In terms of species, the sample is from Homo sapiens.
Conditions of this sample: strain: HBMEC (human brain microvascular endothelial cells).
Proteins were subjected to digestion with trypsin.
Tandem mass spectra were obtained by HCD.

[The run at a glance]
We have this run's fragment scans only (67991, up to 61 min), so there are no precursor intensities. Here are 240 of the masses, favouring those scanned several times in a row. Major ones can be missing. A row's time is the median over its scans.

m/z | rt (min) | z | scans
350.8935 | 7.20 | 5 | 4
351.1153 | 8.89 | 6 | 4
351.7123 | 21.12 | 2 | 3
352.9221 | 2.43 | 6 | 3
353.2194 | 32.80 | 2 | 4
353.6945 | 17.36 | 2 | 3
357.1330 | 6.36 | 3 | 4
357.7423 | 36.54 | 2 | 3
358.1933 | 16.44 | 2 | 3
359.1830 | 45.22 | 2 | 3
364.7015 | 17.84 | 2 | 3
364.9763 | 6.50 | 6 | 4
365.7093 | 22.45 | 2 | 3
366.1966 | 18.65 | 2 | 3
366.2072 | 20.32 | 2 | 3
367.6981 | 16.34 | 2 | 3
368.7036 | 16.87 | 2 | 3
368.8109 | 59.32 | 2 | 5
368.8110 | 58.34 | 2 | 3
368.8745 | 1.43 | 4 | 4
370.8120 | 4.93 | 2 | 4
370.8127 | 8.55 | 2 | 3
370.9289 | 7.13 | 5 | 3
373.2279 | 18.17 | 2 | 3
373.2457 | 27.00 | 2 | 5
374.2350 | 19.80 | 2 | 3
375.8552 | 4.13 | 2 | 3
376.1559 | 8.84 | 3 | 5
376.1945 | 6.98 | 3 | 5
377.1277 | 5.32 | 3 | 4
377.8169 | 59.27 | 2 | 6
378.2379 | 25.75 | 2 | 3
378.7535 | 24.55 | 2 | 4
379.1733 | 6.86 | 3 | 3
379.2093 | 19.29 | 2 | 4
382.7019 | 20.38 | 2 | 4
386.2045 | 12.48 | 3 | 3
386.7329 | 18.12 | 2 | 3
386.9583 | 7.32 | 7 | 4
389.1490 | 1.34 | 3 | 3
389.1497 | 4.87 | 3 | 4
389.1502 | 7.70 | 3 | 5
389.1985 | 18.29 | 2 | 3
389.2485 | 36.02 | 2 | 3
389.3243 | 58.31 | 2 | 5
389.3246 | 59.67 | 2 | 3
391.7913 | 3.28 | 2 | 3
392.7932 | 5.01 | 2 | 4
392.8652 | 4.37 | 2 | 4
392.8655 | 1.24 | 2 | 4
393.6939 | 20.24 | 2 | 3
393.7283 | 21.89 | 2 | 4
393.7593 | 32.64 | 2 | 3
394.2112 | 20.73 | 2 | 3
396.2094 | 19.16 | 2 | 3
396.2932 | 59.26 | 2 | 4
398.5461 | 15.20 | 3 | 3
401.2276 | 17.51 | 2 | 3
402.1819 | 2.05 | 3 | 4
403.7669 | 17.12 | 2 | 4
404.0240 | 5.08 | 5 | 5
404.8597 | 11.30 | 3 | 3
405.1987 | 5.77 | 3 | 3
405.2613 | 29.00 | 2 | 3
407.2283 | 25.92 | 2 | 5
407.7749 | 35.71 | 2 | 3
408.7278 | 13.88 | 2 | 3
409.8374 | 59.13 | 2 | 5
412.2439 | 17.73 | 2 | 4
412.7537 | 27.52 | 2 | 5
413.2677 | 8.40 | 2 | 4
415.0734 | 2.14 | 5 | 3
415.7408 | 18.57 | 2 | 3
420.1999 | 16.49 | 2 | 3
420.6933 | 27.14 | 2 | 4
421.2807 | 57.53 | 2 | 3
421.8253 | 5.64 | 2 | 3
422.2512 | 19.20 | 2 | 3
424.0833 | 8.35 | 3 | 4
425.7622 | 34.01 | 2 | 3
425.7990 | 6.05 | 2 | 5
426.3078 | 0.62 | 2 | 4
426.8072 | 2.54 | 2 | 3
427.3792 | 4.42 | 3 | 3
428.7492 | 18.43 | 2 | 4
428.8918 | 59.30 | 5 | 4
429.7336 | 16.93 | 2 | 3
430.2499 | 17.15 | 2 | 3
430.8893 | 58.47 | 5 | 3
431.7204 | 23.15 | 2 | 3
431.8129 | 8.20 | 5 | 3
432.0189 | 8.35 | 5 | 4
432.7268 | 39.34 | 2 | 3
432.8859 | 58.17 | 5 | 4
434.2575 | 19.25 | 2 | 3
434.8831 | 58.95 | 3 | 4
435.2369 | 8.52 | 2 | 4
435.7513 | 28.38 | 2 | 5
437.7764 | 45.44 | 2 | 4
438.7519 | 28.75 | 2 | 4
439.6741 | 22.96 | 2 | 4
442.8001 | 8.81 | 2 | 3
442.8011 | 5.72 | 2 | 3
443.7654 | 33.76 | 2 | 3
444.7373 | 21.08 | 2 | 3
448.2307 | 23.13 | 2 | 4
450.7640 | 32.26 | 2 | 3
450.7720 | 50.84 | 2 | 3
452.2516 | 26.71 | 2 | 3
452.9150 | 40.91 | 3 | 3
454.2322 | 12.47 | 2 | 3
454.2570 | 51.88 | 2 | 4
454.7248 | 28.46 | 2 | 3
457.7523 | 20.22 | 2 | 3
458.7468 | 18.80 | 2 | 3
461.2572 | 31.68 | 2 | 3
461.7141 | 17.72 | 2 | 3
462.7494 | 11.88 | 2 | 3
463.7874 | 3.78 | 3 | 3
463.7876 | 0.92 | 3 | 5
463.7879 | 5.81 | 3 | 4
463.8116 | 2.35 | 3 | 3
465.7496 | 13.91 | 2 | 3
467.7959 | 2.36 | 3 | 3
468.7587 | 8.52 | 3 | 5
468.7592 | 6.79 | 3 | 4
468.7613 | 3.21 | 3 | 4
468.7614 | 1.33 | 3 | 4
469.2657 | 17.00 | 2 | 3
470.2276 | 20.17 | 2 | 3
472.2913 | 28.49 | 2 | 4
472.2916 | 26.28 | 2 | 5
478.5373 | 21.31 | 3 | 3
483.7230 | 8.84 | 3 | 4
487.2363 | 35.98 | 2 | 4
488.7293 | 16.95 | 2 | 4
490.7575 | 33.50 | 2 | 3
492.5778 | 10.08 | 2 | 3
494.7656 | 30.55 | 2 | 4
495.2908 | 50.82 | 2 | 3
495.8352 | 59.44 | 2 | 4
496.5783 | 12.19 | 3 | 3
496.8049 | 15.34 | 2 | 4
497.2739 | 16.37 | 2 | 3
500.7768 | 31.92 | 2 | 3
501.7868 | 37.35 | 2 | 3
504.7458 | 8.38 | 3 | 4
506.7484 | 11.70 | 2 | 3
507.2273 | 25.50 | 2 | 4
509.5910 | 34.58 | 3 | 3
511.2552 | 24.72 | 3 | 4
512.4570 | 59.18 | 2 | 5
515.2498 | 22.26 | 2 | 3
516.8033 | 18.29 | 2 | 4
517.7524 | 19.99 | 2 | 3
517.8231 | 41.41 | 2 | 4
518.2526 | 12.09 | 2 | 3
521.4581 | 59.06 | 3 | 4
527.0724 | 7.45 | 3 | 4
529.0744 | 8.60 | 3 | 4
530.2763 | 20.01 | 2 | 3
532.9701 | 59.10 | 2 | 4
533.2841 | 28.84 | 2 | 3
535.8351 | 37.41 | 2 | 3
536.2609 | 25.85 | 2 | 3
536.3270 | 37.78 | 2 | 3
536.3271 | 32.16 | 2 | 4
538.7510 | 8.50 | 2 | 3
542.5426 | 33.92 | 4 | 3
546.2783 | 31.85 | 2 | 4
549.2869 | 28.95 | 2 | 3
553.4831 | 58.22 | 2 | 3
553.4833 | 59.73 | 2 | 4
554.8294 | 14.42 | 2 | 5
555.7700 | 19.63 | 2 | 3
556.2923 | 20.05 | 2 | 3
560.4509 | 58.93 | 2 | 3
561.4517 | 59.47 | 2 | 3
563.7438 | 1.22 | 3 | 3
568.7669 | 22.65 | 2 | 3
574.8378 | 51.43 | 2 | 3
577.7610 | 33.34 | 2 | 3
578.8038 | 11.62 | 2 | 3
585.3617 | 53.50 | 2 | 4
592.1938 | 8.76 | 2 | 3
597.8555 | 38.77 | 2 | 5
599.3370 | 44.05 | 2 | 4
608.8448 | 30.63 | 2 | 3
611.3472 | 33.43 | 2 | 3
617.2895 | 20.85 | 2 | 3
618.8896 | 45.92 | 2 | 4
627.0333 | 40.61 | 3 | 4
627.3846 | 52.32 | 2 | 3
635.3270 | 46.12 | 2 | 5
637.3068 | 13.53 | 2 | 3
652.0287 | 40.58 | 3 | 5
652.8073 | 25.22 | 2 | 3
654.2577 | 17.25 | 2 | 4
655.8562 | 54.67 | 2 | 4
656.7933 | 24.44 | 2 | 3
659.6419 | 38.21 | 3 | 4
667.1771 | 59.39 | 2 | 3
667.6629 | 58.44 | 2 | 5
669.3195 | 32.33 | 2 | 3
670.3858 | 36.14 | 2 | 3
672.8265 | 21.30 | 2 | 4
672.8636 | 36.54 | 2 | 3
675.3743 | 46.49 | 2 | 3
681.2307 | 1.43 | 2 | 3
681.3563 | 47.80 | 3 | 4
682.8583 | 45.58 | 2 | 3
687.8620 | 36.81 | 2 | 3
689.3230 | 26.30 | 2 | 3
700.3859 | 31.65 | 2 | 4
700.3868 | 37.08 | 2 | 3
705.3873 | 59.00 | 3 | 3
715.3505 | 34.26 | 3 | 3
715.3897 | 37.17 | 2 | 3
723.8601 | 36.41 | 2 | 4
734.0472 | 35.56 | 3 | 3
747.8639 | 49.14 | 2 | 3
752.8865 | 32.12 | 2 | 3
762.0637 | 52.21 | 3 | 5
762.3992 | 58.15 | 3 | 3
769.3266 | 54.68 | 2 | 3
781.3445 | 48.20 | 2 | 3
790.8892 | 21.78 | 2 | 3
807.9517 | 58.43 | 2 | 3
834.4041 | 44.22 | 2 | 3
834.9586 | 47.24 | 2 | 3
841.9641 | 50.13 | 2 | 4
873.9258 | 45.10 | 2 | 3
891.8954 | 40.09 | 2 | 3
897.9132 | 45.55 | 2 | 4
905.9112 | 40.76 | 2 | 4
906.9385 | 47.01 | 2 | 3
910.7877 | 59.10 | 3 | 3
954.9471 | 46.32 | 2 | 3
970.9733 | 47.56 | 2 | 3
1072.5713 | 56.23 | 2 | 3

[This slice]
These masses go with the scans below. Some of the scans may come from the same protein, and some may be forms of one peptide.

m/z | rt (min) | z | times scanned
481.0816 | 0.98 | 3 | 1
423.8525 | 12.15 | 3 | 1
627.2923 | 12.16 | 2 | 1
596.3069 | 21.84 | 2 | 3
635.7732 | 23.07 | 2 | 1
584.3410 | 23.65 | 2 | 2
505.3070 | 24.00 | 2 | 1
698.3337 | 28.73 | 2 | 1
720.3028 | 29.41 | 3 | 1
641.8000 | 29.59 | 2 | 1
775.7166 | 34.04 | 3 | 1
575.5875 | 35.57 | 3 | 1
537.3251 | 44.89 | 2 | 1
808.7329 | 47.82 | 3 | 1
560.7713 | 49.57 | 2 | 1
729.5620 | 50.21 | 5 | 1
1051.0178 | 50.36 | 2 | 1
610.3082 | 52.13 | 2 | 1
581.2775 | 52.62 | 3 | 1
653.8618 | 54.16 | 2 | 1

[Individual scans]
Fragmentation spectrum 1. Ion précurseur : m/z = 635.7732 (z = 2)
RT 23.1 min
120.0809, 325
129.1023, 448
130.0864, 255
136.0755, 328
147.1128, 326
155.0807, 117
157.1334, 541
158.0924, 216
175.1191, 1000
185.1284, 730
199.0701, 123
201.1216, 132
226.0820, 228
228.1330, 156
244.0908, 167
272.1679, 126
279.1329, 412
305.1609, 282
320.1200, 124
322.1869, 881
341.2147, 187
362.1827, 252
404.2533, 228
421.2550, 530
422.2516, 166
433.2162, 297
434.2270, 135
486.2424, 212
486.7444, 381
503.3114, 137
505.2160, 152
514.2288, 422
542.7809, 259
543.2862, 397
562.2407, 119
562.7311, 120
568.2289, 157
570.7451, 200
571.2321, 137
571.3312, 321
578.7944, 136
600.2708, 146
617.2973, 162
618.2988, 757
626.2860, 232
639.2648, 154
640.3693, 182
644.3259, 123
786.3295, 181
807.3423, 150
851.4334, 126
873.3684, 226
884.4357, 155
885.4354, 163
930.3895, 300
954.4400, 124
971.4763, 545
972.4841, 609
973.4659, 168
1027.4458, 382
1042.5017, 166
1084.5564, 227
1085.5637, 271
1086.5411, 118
Peptide: ENPGSGEYDFR (confidence 99%)
Protein: Mitochondrial import inner membrane translocase subunit Tim21 (TIMM21, Q9BVV7)
Peak labels: 120.0809 (F immonium) | 136.0755 (Y immonium) | 158.0924 (y1-NH3) | 175.1191 (y1) | 226.0820 (b2-H2O) | 244.0908 (b2) | 305.1609 (y2-NH3) | 322.1869 (y2) | 505.2160 (y9-H2O²⁺) | 514.2288 (y9²⁺) | 562.2407 (y10-H2O²⁺) | 562.7311 (y10-NH3²⁺) | 600.2708 (y4) | 786.3295 (y6) | 873.3684 (y7) | 930.3895 (y8) | 1027.4458 (y9)

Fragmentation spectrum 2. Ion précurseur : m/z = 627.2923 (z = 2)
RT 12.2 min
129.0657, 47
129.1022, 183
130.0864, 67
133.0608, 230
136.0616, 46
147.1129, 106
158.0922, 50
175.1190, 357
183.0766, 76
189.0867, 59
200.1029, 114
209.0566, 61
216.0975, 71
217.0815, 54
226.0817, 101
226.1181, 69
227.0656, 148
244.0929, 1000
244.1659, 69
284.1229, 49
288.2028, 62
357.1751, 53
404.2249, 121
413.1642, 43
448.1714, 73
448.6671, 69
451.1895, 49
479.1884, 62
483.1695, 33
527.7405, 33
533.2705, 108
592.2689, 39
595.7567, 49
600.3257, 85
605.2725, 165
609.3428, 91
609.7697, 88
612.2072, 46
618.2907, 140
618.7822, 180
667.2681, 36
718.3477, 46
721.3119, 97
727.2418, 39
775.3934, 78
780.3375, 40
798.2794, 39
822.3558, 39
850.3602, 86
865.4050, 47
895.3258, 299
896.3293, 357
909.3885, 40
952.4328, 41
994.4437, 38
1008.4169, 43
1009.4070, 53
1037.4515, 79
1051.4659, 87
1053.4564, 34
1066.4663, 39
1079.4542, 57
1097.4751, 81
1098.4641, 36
Peptide: AQQELEEQTR + a sodium ion in place of a proton (+21.982 Da) (site open) (confidence 90%)
Protein: Moesin (MSN, P26038)
Peak labels: 158.0922 (y1-NH3) | 175.1190 (y1) | 183.0766 (b2-NH3) | 200.1029 (b2) | 404.2249 (y3) | 451.1895 (a4) | 479.1884 (b4) | 527.7405 (y8²⁺) | 533.2705 (y4) | 592.2689 (b5) | 618.2907 (precursor-H2O²⁺) | 618.7822 (precursor-NH3²⁺) | 721.3119 (b6) | 775.3934 (y6) | 822.3558 (a7) | 850.3602 (b7) | 909.3885 (y7-NH3) | 1037.4515 (y8-NH3) | 1051.4659 (a9) | 1079.4542 (b9)

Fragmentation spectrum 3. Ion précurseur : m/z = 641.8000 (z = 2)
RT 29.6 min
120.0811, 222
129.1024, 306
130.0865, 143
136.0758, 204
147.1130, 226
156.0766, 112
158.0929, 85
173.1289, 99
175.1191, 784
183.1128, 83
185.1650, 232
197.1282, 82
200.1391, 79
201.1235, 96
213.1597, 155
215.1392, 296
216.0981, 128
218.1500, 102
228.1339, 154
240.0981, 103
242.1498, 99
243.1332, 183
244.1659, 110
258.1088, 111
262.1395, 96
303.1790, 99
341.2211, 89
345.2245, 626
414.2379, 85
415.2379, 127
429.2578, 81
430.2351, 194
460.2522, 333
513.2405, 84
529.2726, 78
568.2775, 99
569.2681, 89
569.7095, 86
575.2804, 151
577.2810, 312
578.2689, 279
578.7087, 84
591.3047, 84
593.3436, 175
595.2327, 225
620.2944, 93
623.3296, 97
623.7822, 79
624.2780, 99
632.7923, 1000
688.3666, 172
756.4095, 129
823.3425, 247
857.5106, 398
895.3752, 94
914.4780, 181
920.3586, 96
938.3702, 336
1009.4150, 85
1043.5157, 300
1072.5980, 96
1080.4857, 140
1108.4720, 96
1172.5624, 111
Peptide: EQISDIDDAVR, carrying a sodium ion in place of a proton (+21.982 Da) at an undetermined site (confidence 90%)
Protein: Activated RNA polymerase II transcriptional coactivator p15 (SUB1, P53999)
Peak labels: 158.0929 (y1-NH3) | 173.1289 (internal-IS-CO) | 175.1191 (y1) | 183.1128 (internal-IS-H2O) | 201.1235 (internal-IS) | 240.0981 (b2-H2O) | 242.1498 (internal-QI) | 258.1088 (b2) | 345.2245 (y3) | 460.2522 (y4) | 513.2405 (y9²⁺) | 568.2775 (y10-H2O²⁺) | 575.2804 (y5) | 577.2810 (y10²⁺) | 595.2327 (b5) | 632.7923 (precursor-H2O²⁺) | 688.3666 (y6) | 823.3425 (b7) | 895.3752 (y8-NH3) | 920.3586 (b8-H2O) | 938.3702 (b8) | 1009.4150 (b9) | 1080.4857 (a10) | 1108.4720 (b10)

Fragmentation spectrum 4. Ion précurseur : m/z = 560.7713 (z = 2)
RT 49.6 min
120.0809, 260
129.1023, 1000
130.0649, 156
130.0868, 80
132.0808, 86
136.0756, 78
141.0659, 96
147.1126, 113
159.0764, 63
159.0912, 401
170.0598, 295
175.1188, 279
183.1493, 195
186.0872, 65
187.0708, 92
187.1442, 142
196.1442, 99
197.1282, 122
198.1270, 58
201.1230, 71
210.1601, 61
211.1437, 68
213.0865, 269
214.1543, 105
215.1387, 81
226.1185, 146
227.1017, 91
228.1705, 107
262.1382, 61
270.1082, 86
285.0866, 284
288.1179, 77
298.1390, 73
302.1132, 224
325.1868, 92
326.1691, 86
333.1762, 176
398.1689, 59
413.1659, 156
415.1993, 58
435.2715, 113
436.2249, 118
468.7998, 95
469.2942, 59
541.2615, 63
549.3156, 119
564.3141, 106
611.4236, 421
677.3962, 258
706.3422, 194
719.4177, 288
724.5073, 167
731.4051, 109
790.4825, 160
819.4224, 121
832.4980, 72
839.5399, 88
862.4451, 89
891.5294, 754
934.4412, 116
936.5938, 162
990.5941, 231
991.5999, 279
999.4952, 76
Peptide: WDLFPEADK (confidence 90%)
Protein: Eukaryotic translation initiation factor 3 subunit C (EIF3C, Q99613) (or a close relative)
Peak labels: 120.0809 (F immonium) | 129.1023 (y1-H2O) | 130.0868 (y1-NH3) | 147.1126 (y1) | 159.0912 (W immonium) | 262.1382 (y2) | 302.1132 (b2) | 333.1762 (y3) | 415.1993 (b3) | 541.2615 (y5-H2O) | 706.3422 (y6) | 819.4224 (y7) | 934.4412 (y8)

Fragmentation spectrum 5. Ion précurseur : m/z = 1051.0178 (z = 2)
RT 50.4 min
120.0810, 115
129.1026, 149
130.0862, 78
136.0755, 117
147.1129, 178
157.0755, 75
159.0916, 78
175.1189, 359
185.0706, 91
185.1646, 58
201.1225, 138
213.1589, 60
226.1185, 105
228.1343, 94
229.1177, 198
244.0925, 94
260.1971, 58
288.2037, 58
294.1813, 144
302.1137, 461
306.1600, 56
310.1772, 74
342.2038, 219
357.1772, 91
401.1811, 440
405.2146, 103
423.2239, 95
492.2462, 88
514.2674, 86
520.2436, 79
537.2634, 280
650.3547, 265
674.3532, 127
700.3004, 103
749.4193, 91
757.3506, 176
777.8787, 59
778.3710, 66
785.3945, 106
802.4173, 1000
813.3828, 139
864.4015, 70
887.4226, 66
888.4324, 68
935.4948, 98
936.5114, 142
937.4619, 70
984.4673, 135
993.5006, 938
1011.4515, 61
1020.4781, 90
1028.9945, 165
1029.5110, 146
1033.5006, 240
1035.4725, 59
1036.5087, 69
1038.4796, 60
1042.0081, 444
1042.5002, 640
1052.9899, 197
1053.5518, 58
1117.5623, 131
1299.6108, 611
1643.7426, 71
Peptide: DLLVTGAYEISDQSGGAGGLR, carrying a sodium ion in place of a proton (+21.982 Da) at an undetermined site (confidence 40%)
Protein: Transmembrane emp24 domain-containing protein 10 (TMED10, P49755), if the peptide is right
Peak labels: 136.0755 (Y immonium) | 175.1189 (y1) | 185.1646 (internal-LV-CO) | 201.1225 (a2) | 213.1589 (internal-LV) | 228.1343 (internal-GGL) | 229.1177 (b2) | 244.0925 (internal-DQ) | 288.2037 (y2) | 342.2038 (b3) | 674.3532 (y8) | 785.3945 (y9-NH3) | 802.4173 (y9) | 984.4673 (b9) | 993.5006 (y20²⁺) | 1042.0081 (precursor-H2O²⁺) | 1042.5002 (precursor-NH3²⁺) | 1117.5623 (y12) | 1299.6108 (b12) | 1643.7426 (y17-NH3)

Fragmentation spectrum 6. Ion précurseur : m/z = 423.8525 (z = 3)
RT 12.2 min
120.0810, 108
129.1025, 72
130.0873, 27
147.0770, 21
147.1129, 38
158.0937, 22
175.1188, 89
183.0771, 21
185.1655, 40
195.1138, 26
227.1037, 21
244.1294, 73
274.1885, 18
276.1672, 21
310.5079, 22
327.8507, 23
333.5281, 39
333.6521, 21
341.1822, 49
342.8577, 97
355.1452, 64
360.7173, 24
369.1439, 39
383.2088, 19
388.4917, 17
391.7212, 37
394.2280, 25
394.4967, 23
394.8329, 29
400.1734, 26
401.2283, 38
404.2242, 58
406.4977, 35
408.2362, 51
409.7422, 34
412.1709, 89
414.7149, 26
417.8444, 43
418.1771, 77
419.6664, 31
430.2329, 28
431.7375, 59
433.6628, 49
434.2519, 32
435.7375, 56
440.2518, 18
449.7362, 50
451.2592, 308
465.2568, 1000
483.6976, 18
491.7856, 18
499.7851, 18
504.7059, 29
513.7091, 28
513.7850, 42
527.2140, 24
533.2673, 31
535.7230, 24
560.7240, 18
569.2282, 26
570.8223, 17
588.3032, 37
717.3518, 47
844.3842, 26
Peptide: AQQELEEQTR plus a calcium ion in place of two protons (+37.947 Da), site not determined (confidence 40%)
Protein: Moesin (MSN, P26038), if the peptide is right
Peak labels: 158.0937 (y1-NH3) | 175.1188 (y1) | 183.0771 (b2-NH3) | 276.1672 (y2) | 400.1734 (y9³⁺) | 404.2242 (y3) | 417.8444 (precursor-H2O³⁺) | 418.1771 (precursor-NH3³⁺) | 527.2140 (y8-NH3²⁺) | 533.2673 (y4) | 535.7230 (y8²⁺)

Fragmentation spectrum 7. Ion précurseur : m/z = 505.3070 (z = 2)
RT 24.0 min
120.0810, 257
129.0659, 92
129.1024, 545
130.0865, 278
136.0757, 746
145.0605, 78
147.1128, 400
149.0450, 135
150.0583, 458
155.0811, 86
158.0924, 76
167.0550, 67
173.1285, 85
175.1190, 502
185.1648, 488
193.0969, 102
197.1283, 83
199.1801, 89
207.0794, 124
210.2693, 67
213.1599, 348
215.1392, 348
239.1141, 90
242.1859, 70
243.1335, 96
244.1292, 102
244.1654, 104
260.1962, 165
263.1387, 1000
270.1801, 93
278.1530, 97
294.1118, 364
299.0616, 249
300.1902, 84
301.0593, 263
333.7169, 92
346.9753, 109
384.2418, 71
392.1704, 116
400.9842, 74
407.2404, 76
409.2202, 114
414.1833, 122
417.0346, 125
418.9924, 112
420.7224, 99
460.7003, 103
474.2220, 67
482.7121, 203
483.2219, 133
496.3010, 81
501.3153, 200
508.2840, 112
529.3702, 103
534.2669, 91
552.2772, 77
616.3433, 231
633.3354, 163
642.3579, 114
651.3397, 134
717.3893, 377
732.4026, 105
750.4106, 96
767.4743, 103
Peptide: EITHAVVIK (confidence 99%)
Protein: Eukaryotic translation initiation factor 3 subunit C (EIF3C, Q99613) (or a close relative)
Peak labels: 129.1024 (y1-H2O) | 130.0865 (y1-NH3) | 147.1128 (y1) | 215.1392 (a2) | 242.1859 (y2-H2O) | 243.1335 (b2) | 260.1962 (y2) | 270.1801 (internal-AVV) | 333.7169 (y6²⁺) | 384.2418 (y7²⁺) | 407.2404 (internal-HAVV) | 409.2202 (internal-THAV) | 496.3010 (precursor-H2O²⁺) | 529.3702 (y5) | 534.2669 (b5-H2O) | 552.2772 (b5) | 633.3354 (b6-H2O) | 651.3397 (b6) | 732.4026 (b7-H2O) | 750.4106 (b7) | 767.4743 (y7)

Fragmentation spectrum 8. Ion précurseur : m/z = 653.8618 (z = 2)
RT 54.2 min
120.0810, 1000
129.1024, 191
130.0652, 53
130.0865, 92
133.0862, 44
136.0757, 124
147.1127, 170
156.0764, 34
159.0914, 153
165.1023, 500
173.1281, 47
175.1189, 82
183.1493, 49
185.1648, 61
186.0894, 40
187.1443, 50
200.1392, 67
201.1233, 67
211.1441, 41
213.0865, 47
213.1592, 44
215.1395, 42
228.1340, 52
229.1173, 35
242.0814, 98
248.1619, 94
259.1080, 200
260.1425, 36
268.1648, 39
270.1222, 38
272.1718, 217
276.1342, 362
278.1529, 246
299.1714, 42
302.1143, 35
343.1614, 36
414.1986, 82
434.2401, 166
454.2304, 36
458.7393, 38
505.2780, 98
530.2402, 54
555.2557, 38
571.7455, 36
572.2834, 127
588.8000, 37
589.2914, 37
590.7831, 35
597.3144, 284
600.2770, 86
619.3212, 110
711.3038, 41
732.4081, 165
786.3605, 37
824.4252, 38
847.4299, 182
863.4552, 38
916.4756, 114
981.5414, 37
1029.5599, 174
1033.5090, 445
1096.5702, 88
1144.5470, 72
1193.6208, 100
Peptide: IPDQLVILDMK with a sodium ion in place of a proton (+21.982 Da); the site is not settled (confidence 90%)
Protein: Transmembrane emp24 domain-containing protein 10 (TMED10, P49755)
Peak labels: 129.1024 (y1-H2O) | 130.0865 (y1-NH3) | 147.1127 (y1) | 183.1493 (a2) | 211.1441 (b2) | 260.1425 (y2-H2O) | 278.1529 (y2) | 454.2304 (b4) | 588.8000 (y10-NH3²⁺) | 597.3144 (y10²⁺) | 981.5414 (y8) | 1029.5599 (b9) | 1096.5702 (y9) | 1193.6208 (y10)

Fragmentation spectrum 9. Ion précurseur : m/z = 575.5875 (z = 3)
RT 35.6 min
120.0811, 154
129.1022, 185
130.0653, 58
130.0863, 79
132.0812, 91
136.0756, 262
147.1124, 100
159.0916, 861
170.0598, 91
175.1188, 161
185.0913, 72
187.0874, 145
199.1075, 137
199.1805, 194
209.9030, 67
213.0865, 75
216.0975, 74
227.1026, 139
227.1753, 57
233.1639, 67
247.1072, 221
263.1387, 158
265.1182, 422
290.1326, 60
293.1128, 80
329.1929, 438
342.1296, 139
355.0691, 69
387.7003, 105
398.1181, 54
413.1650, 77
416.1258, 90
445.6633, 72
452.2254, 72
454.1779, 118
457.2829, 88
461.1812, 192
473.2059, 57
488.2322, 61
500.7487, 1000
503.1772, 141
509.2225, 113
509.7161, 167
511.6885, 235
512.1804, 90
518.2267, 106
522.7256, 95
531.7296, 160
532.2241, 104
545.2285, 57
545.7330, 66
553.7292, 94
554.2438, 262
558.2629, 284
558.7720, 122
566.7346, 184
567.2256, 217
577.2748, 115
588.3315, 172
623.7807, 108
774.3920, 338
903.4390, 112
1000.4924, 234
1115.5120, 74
Peptide: EYWMDPEGEMKPGR (confidence 99%)
Protein: Activated RNA polymerase II transcriptional coactivator p15 (SUB1, P53999)
Peak labels: 136.0756 (Y immonium) | 159.0916 (W immonium) | 175.1188 (y1) | 185.0913 (internal-DP-CO) | 199.1075 (internal-PE-CO) | 213.0865 (internal-DP) | 227.1026 (internal-PE) | 265.1182 (a2) | 293.1128 (b2) | 329.1929 (y3) | 342.1296 (internal-DPE) | 387.7003 (y7²⁺) | 413.1650 (internal-PEGE) | 452.2254 (y8²⁺) | 457.2829 (y4) | 461.1812 (b3-H2O) | 500.7487 (y9²⁺) | 558.2629 (y10²⁺) | 588.3315 (y5) | 623.7807 (y11²⁺) | 774.3920 (y7) | 903.4390 (y8) | 1000.4924 (y9) | 1115.5120 (y10)

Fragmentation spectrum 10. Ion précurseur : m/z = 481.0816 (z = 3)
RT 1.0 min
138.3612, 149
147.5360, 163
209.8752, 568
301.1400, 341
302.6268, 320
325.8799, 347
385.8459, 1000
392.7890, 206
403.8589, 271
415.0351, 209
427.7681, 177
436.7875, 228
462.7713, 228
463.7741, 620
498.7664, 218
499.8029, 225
Peptide: unassigned

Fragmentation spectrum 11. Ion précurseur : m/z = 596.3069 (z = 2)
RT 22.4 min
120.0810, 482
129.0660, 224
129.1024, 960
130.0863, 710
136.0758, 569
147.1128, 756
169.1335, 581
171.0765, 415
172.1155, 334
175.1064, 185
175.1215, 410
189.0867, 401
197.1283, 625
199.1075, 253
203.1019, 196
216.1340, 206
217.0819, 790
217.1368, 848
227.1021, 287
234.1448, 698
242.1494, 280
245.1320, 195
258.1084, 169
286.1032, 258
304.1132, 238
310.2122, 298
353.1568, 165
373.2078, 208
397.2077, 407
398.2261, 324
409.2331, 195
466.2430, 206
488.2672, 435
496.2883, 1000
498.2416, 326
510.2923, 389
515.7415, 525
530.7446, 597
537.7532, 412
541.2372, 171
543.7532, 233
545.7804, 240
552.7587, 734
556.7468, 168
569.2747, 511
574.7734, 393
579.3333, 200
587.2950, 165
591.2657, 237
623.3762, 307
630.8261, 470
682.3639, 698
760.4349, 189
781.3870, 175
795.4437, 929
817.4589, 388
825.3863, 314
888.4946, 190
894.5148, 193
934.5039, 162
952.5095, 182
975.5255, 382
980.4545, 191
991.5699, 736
Peptide: TDSAGHILYSK (confidence 99%)
Protein: Transmembrane emp24 domain-containing protein 10 (TMED10, P49755)
Peak labels: 129.1024 (y1-H2O) | 130.0863 (y1-NH3) | 136.0758 (Y immonium) | 147.1128 (y1) | 189.0867 (a2) | 216.1340 (y2-H2O) | 217.0819 (b2) | 234.1448 (y2) | 286.1032 (b3-H2O) | 304.1132 (b3) | 353.1568 (internal-SAGH) | 397.2077 (y3) | 409.2331 (y7²⁺) | 488.2672 (y9²⁺) | 510.2923 (y4) | 545.7804 (y10²⁺) | 587.2950 (precursor-H2O²⁺) | 623.3762 (y5) | 760.4349 (y6) | 817.4589 (y7) | 888.4946 (y8) | 975.5255 (y9)

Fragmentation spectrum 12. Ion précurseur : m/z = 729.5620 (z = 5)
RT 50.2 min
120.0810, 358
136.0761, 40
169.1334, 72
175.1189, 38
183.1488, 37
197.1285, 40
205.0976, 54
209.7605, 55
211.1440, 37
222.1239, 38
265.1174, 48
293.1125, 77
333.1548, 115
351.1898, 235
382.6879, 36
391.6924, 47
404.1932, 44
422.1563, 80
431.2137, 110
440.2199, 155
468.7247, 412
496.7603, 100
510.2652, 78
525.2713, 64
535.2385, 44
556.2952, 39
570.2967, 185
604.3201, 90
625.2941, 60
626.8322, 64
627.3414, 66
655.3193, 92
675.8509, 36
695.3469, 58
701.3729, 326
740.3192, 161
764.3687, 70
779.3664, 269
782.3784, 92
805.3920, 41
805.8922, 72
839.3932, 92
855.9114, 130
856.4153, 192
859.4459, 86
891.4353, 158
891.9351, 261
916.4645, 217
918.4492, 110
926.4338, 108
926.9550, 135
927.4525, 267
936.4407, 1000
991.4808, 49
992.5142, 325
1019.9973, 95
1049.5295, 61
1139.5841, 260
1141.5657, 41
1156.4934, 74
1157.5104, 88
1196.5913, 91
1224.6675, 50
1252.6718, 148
Peptide: none found

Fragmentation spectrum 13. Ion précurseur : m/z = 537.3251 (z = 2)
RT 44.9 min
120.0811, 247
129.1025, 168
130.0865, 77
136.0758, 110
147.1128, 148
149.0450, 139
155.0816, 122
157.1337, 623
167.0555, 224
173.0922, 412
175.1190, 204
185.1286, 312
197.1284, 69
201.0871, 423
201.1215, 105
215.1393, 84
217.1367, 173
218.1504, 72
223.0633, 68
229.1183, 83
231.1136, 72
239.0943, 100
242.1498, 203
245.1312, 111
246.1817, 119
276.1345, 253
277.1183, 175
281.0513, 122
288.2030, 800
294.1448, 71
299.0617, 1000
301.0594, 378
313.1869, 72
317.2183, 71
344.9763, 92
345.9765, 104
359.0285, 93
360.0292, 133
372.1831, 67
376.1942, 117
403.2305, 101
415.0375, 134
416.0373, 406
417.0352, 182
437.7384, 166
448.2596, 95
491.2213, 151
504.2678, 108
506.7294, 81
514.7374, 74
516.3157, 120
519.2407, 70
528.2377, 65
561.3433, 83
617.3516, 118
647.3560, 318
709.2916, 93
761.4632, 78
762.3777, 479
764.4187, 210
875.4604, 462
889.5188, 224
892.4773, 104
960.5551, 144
Peptide: IAGASLLMVAK (confidence 99%)
Protein: Transmembrane protein 14C (TMEM14C, Q9P0S9)
Peak labels: 129.1025 (y1-H2O) | 130.0865 (y1-NH3) | 147.1128 (y1) | 157.1337 (a2) | 185.1286 (b2) | 201.1215 (y2-NH3) | 218.1504 (y2) | 242.1498 (b3) | 313.1869 (b4) | 317.2183 (y3) | 448.2596 (y4) | 561.3433 (y5) | 761.4632 (y7) | 889.5188 (y9) | 960.5551 (y10)

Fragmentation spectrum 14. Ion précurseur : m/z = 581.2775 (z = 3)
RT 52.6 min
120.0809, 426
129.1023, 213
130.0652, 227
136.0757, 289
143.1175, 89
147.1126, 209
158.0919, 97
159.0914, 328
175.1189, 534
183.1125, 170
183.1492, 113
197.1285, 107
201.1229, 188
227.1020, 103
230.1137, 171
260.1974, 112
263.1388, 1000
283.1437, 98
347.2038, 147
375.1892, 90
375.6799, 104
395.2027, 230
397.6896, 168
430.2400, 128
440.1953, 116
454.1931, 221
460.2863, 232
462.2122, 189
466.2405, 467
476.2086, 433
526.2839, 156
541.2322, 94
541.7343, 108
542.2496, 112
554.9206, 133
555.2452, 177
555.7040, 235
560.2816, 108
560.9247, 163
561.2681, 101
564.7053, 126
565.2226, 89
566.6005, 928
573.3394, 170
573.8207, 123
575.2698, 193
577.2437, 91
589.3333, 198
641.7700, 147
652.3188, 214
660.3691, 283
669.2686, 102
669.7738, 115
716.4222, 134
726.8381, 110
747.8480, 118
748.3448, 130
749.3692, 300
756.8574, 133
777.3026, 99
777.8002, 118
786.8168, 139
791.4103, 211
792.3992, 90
Peptide: TQEQLALEMAELTAR and a calcium ion in place of two protons (+37.947 Da), position not fixed by the fragments (confidence 90%)
Protein: Moesin (MSN, P26038)
Peak labels: 158.0919 (y1-NH3) | 175.1189 (y1) | 230.1137 (b2) | 347.2038 (y3) | 460.2863 (y4) | 575.2698 (precursor-H2O³⁺) | 589.3333 (y5) | 660.3691 (y6) | 747.8480 (y13-H2O²⁺) | 748.3448 (y13-NH3²⁺) | 756.8574 (y13²⁺) | 791.4103 (y7)

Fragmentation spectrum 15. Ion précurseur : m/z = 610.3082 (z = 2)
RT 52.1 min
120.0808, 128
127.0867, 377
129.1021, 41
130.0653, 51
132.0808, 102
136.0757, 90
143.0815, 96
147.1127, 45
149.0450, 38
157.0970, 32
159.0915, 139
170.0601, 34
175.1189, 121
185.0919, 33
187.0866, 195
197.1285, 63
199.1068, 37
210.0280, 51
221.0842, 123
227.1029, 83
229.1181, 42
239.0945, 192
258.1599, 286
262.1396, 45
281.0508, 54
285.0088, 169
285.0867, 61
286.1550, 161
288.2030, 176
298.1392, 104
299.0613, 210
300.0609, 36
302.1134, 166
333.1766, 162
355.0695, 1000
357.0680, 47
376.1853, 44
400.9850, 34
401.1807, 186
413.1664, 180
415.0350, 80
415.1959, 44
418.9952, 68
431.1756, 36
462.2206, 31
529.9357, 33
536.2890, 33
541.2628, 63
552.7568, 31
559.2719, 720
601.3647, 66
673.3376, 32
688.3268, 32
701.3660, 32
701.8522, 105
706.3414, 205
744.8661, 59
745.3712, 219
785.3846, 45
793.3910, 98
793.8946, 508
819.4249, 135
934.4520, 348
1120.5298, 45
Against scan 4, the neutral mass is about 99.07 Da heavier. Shared peaks include that scan's y1, y2, y3, y6, y7 and y8. Moved by the same mass: that scan's b2 to 401.1807 (b3 here).
Peptide: VWDLFPEADK (confidence 99%)
Protein: Eukaryotic translation initiation factor 3 subunit C (EIF3C, Q99613) (or a close relative)
Peak labels: 120.0808 (F immonium) | 129.1021 (y1-H2O) | 147.1127 (y1) | 159.0915 (W immonium) | 258.1599 (a2) | 262.1396 (y2) | 286.1550 (b2) | 298.1392 (internal-PEA) | 333.1766 (y3) | 376.1853 (internal-DLF) | 401.1807 (b3) | 413.1664 (internal-PEAD) | 415.1959 (internal-WDL) | 462.2206 (y4) | 541.2628 (y5-H2O) | 559.2719 (y5) | 688.3268 (y6-H2O) | 706.3414 (y6) | 819.4249 (y7) | 934.4520 (y8) | 1120.5298 (y9)

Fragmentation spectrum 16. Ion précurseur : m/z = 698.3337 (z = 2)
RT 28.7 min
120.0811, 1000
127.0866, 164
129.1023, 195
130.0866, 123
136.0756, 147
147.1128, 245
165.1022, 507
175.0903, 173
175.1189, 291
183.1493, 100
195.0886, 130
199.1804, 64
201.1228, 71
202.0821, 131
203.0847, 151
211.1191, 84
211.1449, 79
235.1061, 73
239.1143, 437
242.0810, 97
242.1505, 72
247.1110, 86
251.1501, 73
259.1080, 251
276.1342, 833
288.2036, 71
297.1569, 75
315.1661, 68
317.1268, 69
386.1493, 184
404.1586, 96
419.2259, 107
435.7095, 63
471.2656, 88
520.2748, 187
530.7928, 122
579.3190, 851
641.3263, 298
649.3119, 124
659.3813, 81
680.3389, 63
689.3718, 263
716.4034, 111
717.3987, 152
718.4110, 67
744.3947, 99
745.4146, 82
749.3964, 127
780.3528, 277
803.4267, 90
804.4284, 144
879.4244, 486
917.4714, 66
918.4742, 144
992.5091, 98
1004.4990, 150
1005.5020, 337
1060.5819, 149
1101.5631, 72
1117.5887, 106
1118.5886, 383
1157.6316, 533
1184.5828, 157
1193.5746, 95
Peptide: AMNSIVMETGNTK (confidence 99%)
Protein: Pleiotropic regulator 1 (PLRG1, O43660)
Peak labels: 129.1023 (y1-H2O) | 130.0866 (y1-NH3) | 147.1128 (y1) | 175.0903 (a2) | 203.0847 (b2) | 317.1268 (b3) | 386.1493 (b4-H2O) | 404.1586 (b4) | 419.2259 (y4) | 520.2748 (y5) | 649.3119 (y6) | 780.3528 (y7) | 879.4244 (y8) | 992.5091 (y9) | 1193.5746 (y11)

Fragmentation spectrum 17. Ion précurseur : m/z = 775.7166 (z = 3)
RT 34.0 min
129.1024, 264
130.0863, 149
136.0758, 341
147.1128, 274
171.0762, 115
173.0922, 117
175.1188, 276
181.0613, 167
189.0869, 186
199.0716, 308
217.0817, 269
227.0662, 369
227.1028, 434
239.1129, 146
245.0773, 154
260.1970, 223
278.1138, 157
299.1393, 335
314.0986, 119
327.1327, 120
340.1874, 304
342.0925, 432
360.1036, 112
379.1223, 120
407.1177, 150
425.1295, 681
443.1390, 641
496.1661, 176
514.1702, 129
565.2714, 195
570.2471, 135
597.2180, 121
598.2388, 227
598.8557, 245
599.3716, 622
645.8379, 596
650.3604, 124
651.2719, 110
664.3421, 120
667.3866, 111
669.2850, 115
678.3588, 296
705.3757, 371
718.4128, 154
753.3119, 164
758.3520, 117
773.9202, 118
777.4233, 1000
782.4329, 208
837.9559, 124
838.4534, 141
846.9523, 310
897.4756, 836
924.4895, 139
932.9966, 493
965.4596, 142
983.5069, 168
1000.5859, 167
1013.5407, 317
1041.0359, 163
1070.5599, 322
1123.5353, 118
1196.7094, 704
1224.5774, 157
Peptide: EDDTATEETHPVSWKPEIIK (confidence 99%)
Protein: Pleiotropic regulator 1 (PLRG1, O43660)
Peak labels: 129.1024 (y1-H2O) | 130.0863 (y1-NH3) | 147.1128 (y1) | 173.0922 (internal-TA) | 217.0817 (a2) | 227.0662 (b2-H2O) | 227.1028 (internal-PE) | 239.1129 (internal-TH) | 245.0773 (b2) | 260.1970 (y2) | 340.1874 (internal-PEI) | 342.0925 (b3-H2O) | 360.1036 (b3) | 443.1390 (b4-H2O) | 598.8557 (y10²⁺) | 599.3716 (y5) | 667.3866 (y11²⁺) | 773.9202 (y13-NH3²⁺) | 782.4329 (y13²⁺) | 846.9523 (y14²⁺) | 897.4756 (y15²⁺) | 924.4895 (y16-NH3²⁺) | 932.9966 (y16²⁺) | 1000.5859 (y8) | 1041.0359 (y18²⁺) | 1196.7094 (y10)

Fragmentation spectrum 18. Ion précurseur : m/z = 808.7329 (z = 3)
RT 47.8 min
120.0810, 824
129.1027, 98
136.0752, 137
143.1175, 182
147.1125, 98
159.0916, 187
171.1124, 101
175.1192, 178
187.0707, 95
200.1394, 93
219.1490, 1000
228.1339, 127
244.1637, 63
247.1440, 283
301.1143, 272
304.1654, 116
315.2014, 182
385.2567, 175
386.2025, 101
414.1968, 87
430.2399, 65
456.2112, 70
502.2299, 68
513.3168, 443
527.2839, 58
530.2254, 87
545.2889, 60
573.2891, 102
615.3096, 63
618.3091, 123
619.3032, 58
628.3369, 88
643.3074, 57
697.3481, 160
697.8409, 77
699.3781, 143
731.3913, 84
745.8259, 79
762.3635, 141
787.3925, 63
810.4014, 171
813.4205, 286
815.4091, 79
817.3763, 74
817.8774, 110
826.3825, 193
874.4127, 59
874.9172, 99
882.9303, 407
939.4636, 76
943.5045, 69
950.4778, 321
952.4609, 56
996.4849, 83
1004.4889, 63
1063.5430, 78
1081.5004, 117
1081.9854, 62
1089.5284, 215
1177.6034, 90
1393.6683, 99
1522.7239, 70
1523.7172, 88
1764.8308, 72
Peptide: FVGENILEESENLHNADQPLR (confidence 99%)
Protein: Eukaryotic translation initiation factor 3 subunit C (EIF3C, Q99613) (or a close relative)
Peak labels: 120.0810 (F immonium) | 175.1192 (y1) | 187.0707 (internal-GE) | 200.1394 (internal-NI-CO) | 219.1490 (a2) | 228.1339 (internal-NI) | 247.1440 (b2) | 301.1143 (internal-GEN) | 304.1654 (b3) | 385.2567 (y3) | 414.1968 (internal-GENI) | 513.3168 (y4) | 530.2254 (b5-NH3) | 628.3369 (y5) | 643.3074 (b6-NH3) | 697.3481 (y12²⁺) | 699.3781 (y6) | 813.4205 (y7) | 817.3763 (y14-H2O²⁺) | 817.8774 (y14-NH3²⁺) | 826.3825 (y14²⁺) | 874.4127 (y15-NH3²⁺) | 874.9172 (y15-NH3²⁺ M+1) | 882.9303 (y15²⁺) | 939.4636 (y16²⁺) | 950.4778 (y8) | 996.4849 (y17²⁺) | 1089.5284 (y19²⁺) | 1177.6034 (y10) | 1393.6683 (y12) | 1522.7239 (y13) | 1523.7172 (y13 M+1) | 1764.8308 (y15)

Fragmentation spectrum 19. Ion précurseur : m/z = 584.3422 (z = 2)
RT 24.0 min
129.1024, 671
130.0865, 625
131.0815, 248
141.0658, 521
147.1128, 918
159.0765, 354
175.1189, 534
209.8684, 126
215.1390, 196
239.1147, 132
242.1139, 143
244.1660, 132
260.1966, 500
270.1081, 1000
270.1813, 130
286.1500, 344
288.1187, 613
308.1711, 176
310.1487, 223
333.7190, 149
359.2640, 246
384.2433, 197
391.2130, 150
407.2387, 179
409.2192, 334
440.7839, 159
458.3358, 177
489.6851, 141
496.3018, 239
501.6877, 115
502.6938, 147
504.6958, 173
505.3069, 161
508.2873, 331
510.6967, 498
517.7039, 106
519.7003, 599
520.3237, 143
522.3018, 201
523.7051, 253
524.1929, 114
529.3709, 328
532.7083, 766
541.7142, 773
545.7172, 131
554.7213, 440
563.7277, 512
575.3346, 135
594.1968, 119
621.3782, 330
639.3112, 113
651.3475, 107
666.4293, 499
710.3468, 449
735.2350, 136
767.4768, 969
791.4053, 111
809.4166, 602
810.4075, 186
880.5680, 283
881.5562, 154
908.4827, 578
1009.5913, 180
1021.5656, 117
Compared with scan 7, the neutral mass is about 158.07 Da heavier. Shared peaks include scan 7's y1, y2, y5, y6²⁺, y7 and y7²⁺. Shifted by that mass: that scan's b5 to 710.3468 (b7 here), b6 to 809.4166 (b8 here), b7 to 908.4827 (b9 here).
Peptide: GTEITHAVVIK (confidence 99%)
Protein: Eukaryotic translation initiation factor 3 subunit C (EIF3C, Q99613) (or a close relative)
Peak labels: 129.1024 (y1-H2O) | 130.0865 (y1-NH3) | 131.0815 (a2) | 141.0658 (b2-H2O) | 147.1128 (y1) | 159.0765 (b2) | 215.1390 (internal-IT) | 239.1147 (internal-TH) | 260.1966 (y2) | 270.1081 (b3-H2O) | 270.1813 (internal-AVV) | 288.1187 (b3) | 308.1711 (internal-HAV) | 310.1487 (internal-THA) | 333.7190 (y6²⁺) | 359.2640 (y3) | 384.2433 (y7²⁺) | 407.2387 (internal-HAVV) | 409.2192 (internal-THAV) | 440.7839 (y8²⁺) | 458.3358 (y4) | 496.3018 (y9-H2O²⁺) | 505.3069 (y9²⁺) | 529.3709 (y5) | 575.3346 (precursor-H2O²⁺) | 639.3112 (b6) | 666.4293 (y6) | 710.3468 (b7) | 767.4768 (y7) | 791.4053 (b8-H2O) | 809.4166 (b8) | 880.5680 (y8) | 908.4827 (b9) | 1021.5656 (b10)

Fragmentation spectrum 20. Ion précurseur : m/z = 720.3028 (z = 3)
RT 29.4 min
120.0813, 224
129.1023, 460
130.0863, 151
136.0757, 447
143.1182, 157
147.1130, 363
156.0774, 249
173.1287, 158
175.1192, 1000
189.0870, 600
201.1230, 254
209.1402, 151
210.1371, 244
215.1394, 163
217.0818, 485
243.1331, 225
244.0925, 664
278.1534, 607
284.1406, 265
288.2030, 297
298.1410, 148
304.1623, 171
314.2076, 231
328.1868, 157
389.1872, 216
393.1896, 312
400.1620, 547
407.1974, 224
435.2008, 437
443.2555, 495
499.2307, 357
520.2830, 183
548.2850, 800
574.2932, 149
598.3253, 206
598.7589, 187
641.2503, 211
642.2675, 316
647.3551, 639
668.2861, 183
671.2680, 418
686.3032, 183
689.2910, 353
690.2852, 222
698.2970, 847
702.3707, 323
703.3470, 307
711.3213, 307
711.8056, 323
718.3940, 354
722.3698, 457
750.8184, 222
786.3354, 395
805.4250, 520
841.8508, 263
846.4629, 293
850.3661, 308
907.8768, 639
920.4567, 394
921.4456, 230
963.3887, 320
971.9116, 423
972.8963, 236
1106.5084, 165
Peptide: SEQDQAENEGEDSAVLMER + a sodium ion in place of a proton (+21.982 Da) (site open) (confidence 90%)
Protein: Eukaryotic translation initiation factor 3 subunit C (EIF3C, Q99613) (or a close relative)
Peak labels: 175.1192 (y1) | 189.0870 (a2) | 217.0818 (b2) | 304.1623 (y2) | 435.2008 (y3) | 548.2850 (y4) | 641.2503 (b6-H2O) | 647.3551 (y5) | 686.3032 (y12²⁺) | 718.3940 (y6) | 750.8184 (y13²⁺) | 786.3354 (y14²⁺) | 805.4250 (y7) | 841.8508 (y15-NH3²⁺) | 850.3661 (y15²⁺) | 907.8768 (y16²⁺) | 920.4567 (y8) | 963.3887 (y17-NH3²⁺) | 971.9116 (y17²⁺) | 1106.5084 (y10)

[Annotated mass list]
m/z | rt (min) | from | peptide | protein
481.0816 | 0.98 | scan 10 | unknown | -
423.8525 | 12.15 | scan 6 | AQQELEEQTR with a calcium ion in place of two protons (+37.947 Da); the site is not settled (only a guess) | MSN, if the peptide is right
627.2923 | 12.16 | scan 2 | AQQELEEQTR, carrying a sodium ion in place of a proton (+21.982 Da) at an undetermined site | MSN
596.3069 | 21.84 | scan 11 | TDSAGHILYSK | TMED10
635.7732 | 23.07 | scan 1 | ENPGSGEYDFR | TIMM21
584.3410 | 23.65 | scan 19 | GTEITHAVVIK | EIF3C (or a close relative)
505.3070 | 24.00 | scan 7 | EITHAVVIK | EIF3C (or a close relative)
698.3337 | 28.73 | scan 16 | AMNSIVMETGNTK | PLRG1
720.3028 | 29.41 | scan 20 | SEQDQAENEGEDSAVLMER + a sodium ion in place of a proton (+21.982 Da) (site open) | EIF3C (or a close relative)
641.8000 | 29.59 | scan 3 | EQISDIDDAVR plus a sodium ion in place of a proton (+21.982 Da), site not determined | SUB1
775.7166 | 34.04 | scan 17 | EDDTATEETHPVSWKPEIIK | PLRG1
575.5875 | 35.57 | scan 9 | EYWMDPEGEMKPGR | SUB1
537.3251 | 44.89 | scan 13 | IAGASLLMVAK | TMEM14C
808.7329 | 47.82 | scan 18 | FVGENILEESENLHNADQPLR | EIF3C (or a close relative)
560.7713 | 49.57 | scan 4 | WDLFPEADK | EIF3C (or a close relative)
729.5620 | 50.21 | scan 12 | unknown | -
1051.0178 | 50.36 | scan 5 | DLLVTGAYEISDQSGGAGGLR + a sodium ion in place of a proton (+21.982 Da) (site open) (only a guess) | TMED10, if the peptide is right
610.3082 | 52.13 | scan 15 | VWDLFPEADK | EIF3C (or a close relative)
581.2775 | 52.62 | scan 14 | TQEQLALEMAELTAR + a calcium ion in place of two protons (+37.947 Da) (site open) | MSN
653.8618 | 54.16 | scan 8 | IPDQLVILDMK + a sodium ion in place of a proton (+21.982 Da) (site open) | TMED10

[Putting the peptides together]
- Scans 2 and 14: 2 peptides of Moesin (MSN, P26038). These scans cover residues 361-370 and 413-427 of its 577 residues. Scan 6 may belong here too.
- Scans 3 and 9: 2 peptides of Activated RNA polymerase II transcriptional coactivator p15 (SUB1, P53999). These scans cover residues 87-100 and 115-125 of its 127 residues.
- Scans 4, 7, 15, 18, 19 and 20: 6 peptides of Eukaryotic translation initiation factor 3 subunit C (EIF3C, Q99613). These scans cover residues 321-331, 419-439, 532-550 and 765-774 of its 913 residues. Each could also come from a close relative.
- Scans 8 and 11: 2 peptides of Transmembrane emp24 domain-containing protein 10 (TMED10, P49755). These scans cover residues 77-87 and 117-127 of its 219 residues. Scan 5 may belong here too.
- Scans 16 and 17: 2 peptides of Pleiotropic regulator 1 (PLRG1, O43660). These scans cover residues 161-173 and 491-510 of its 514 residues.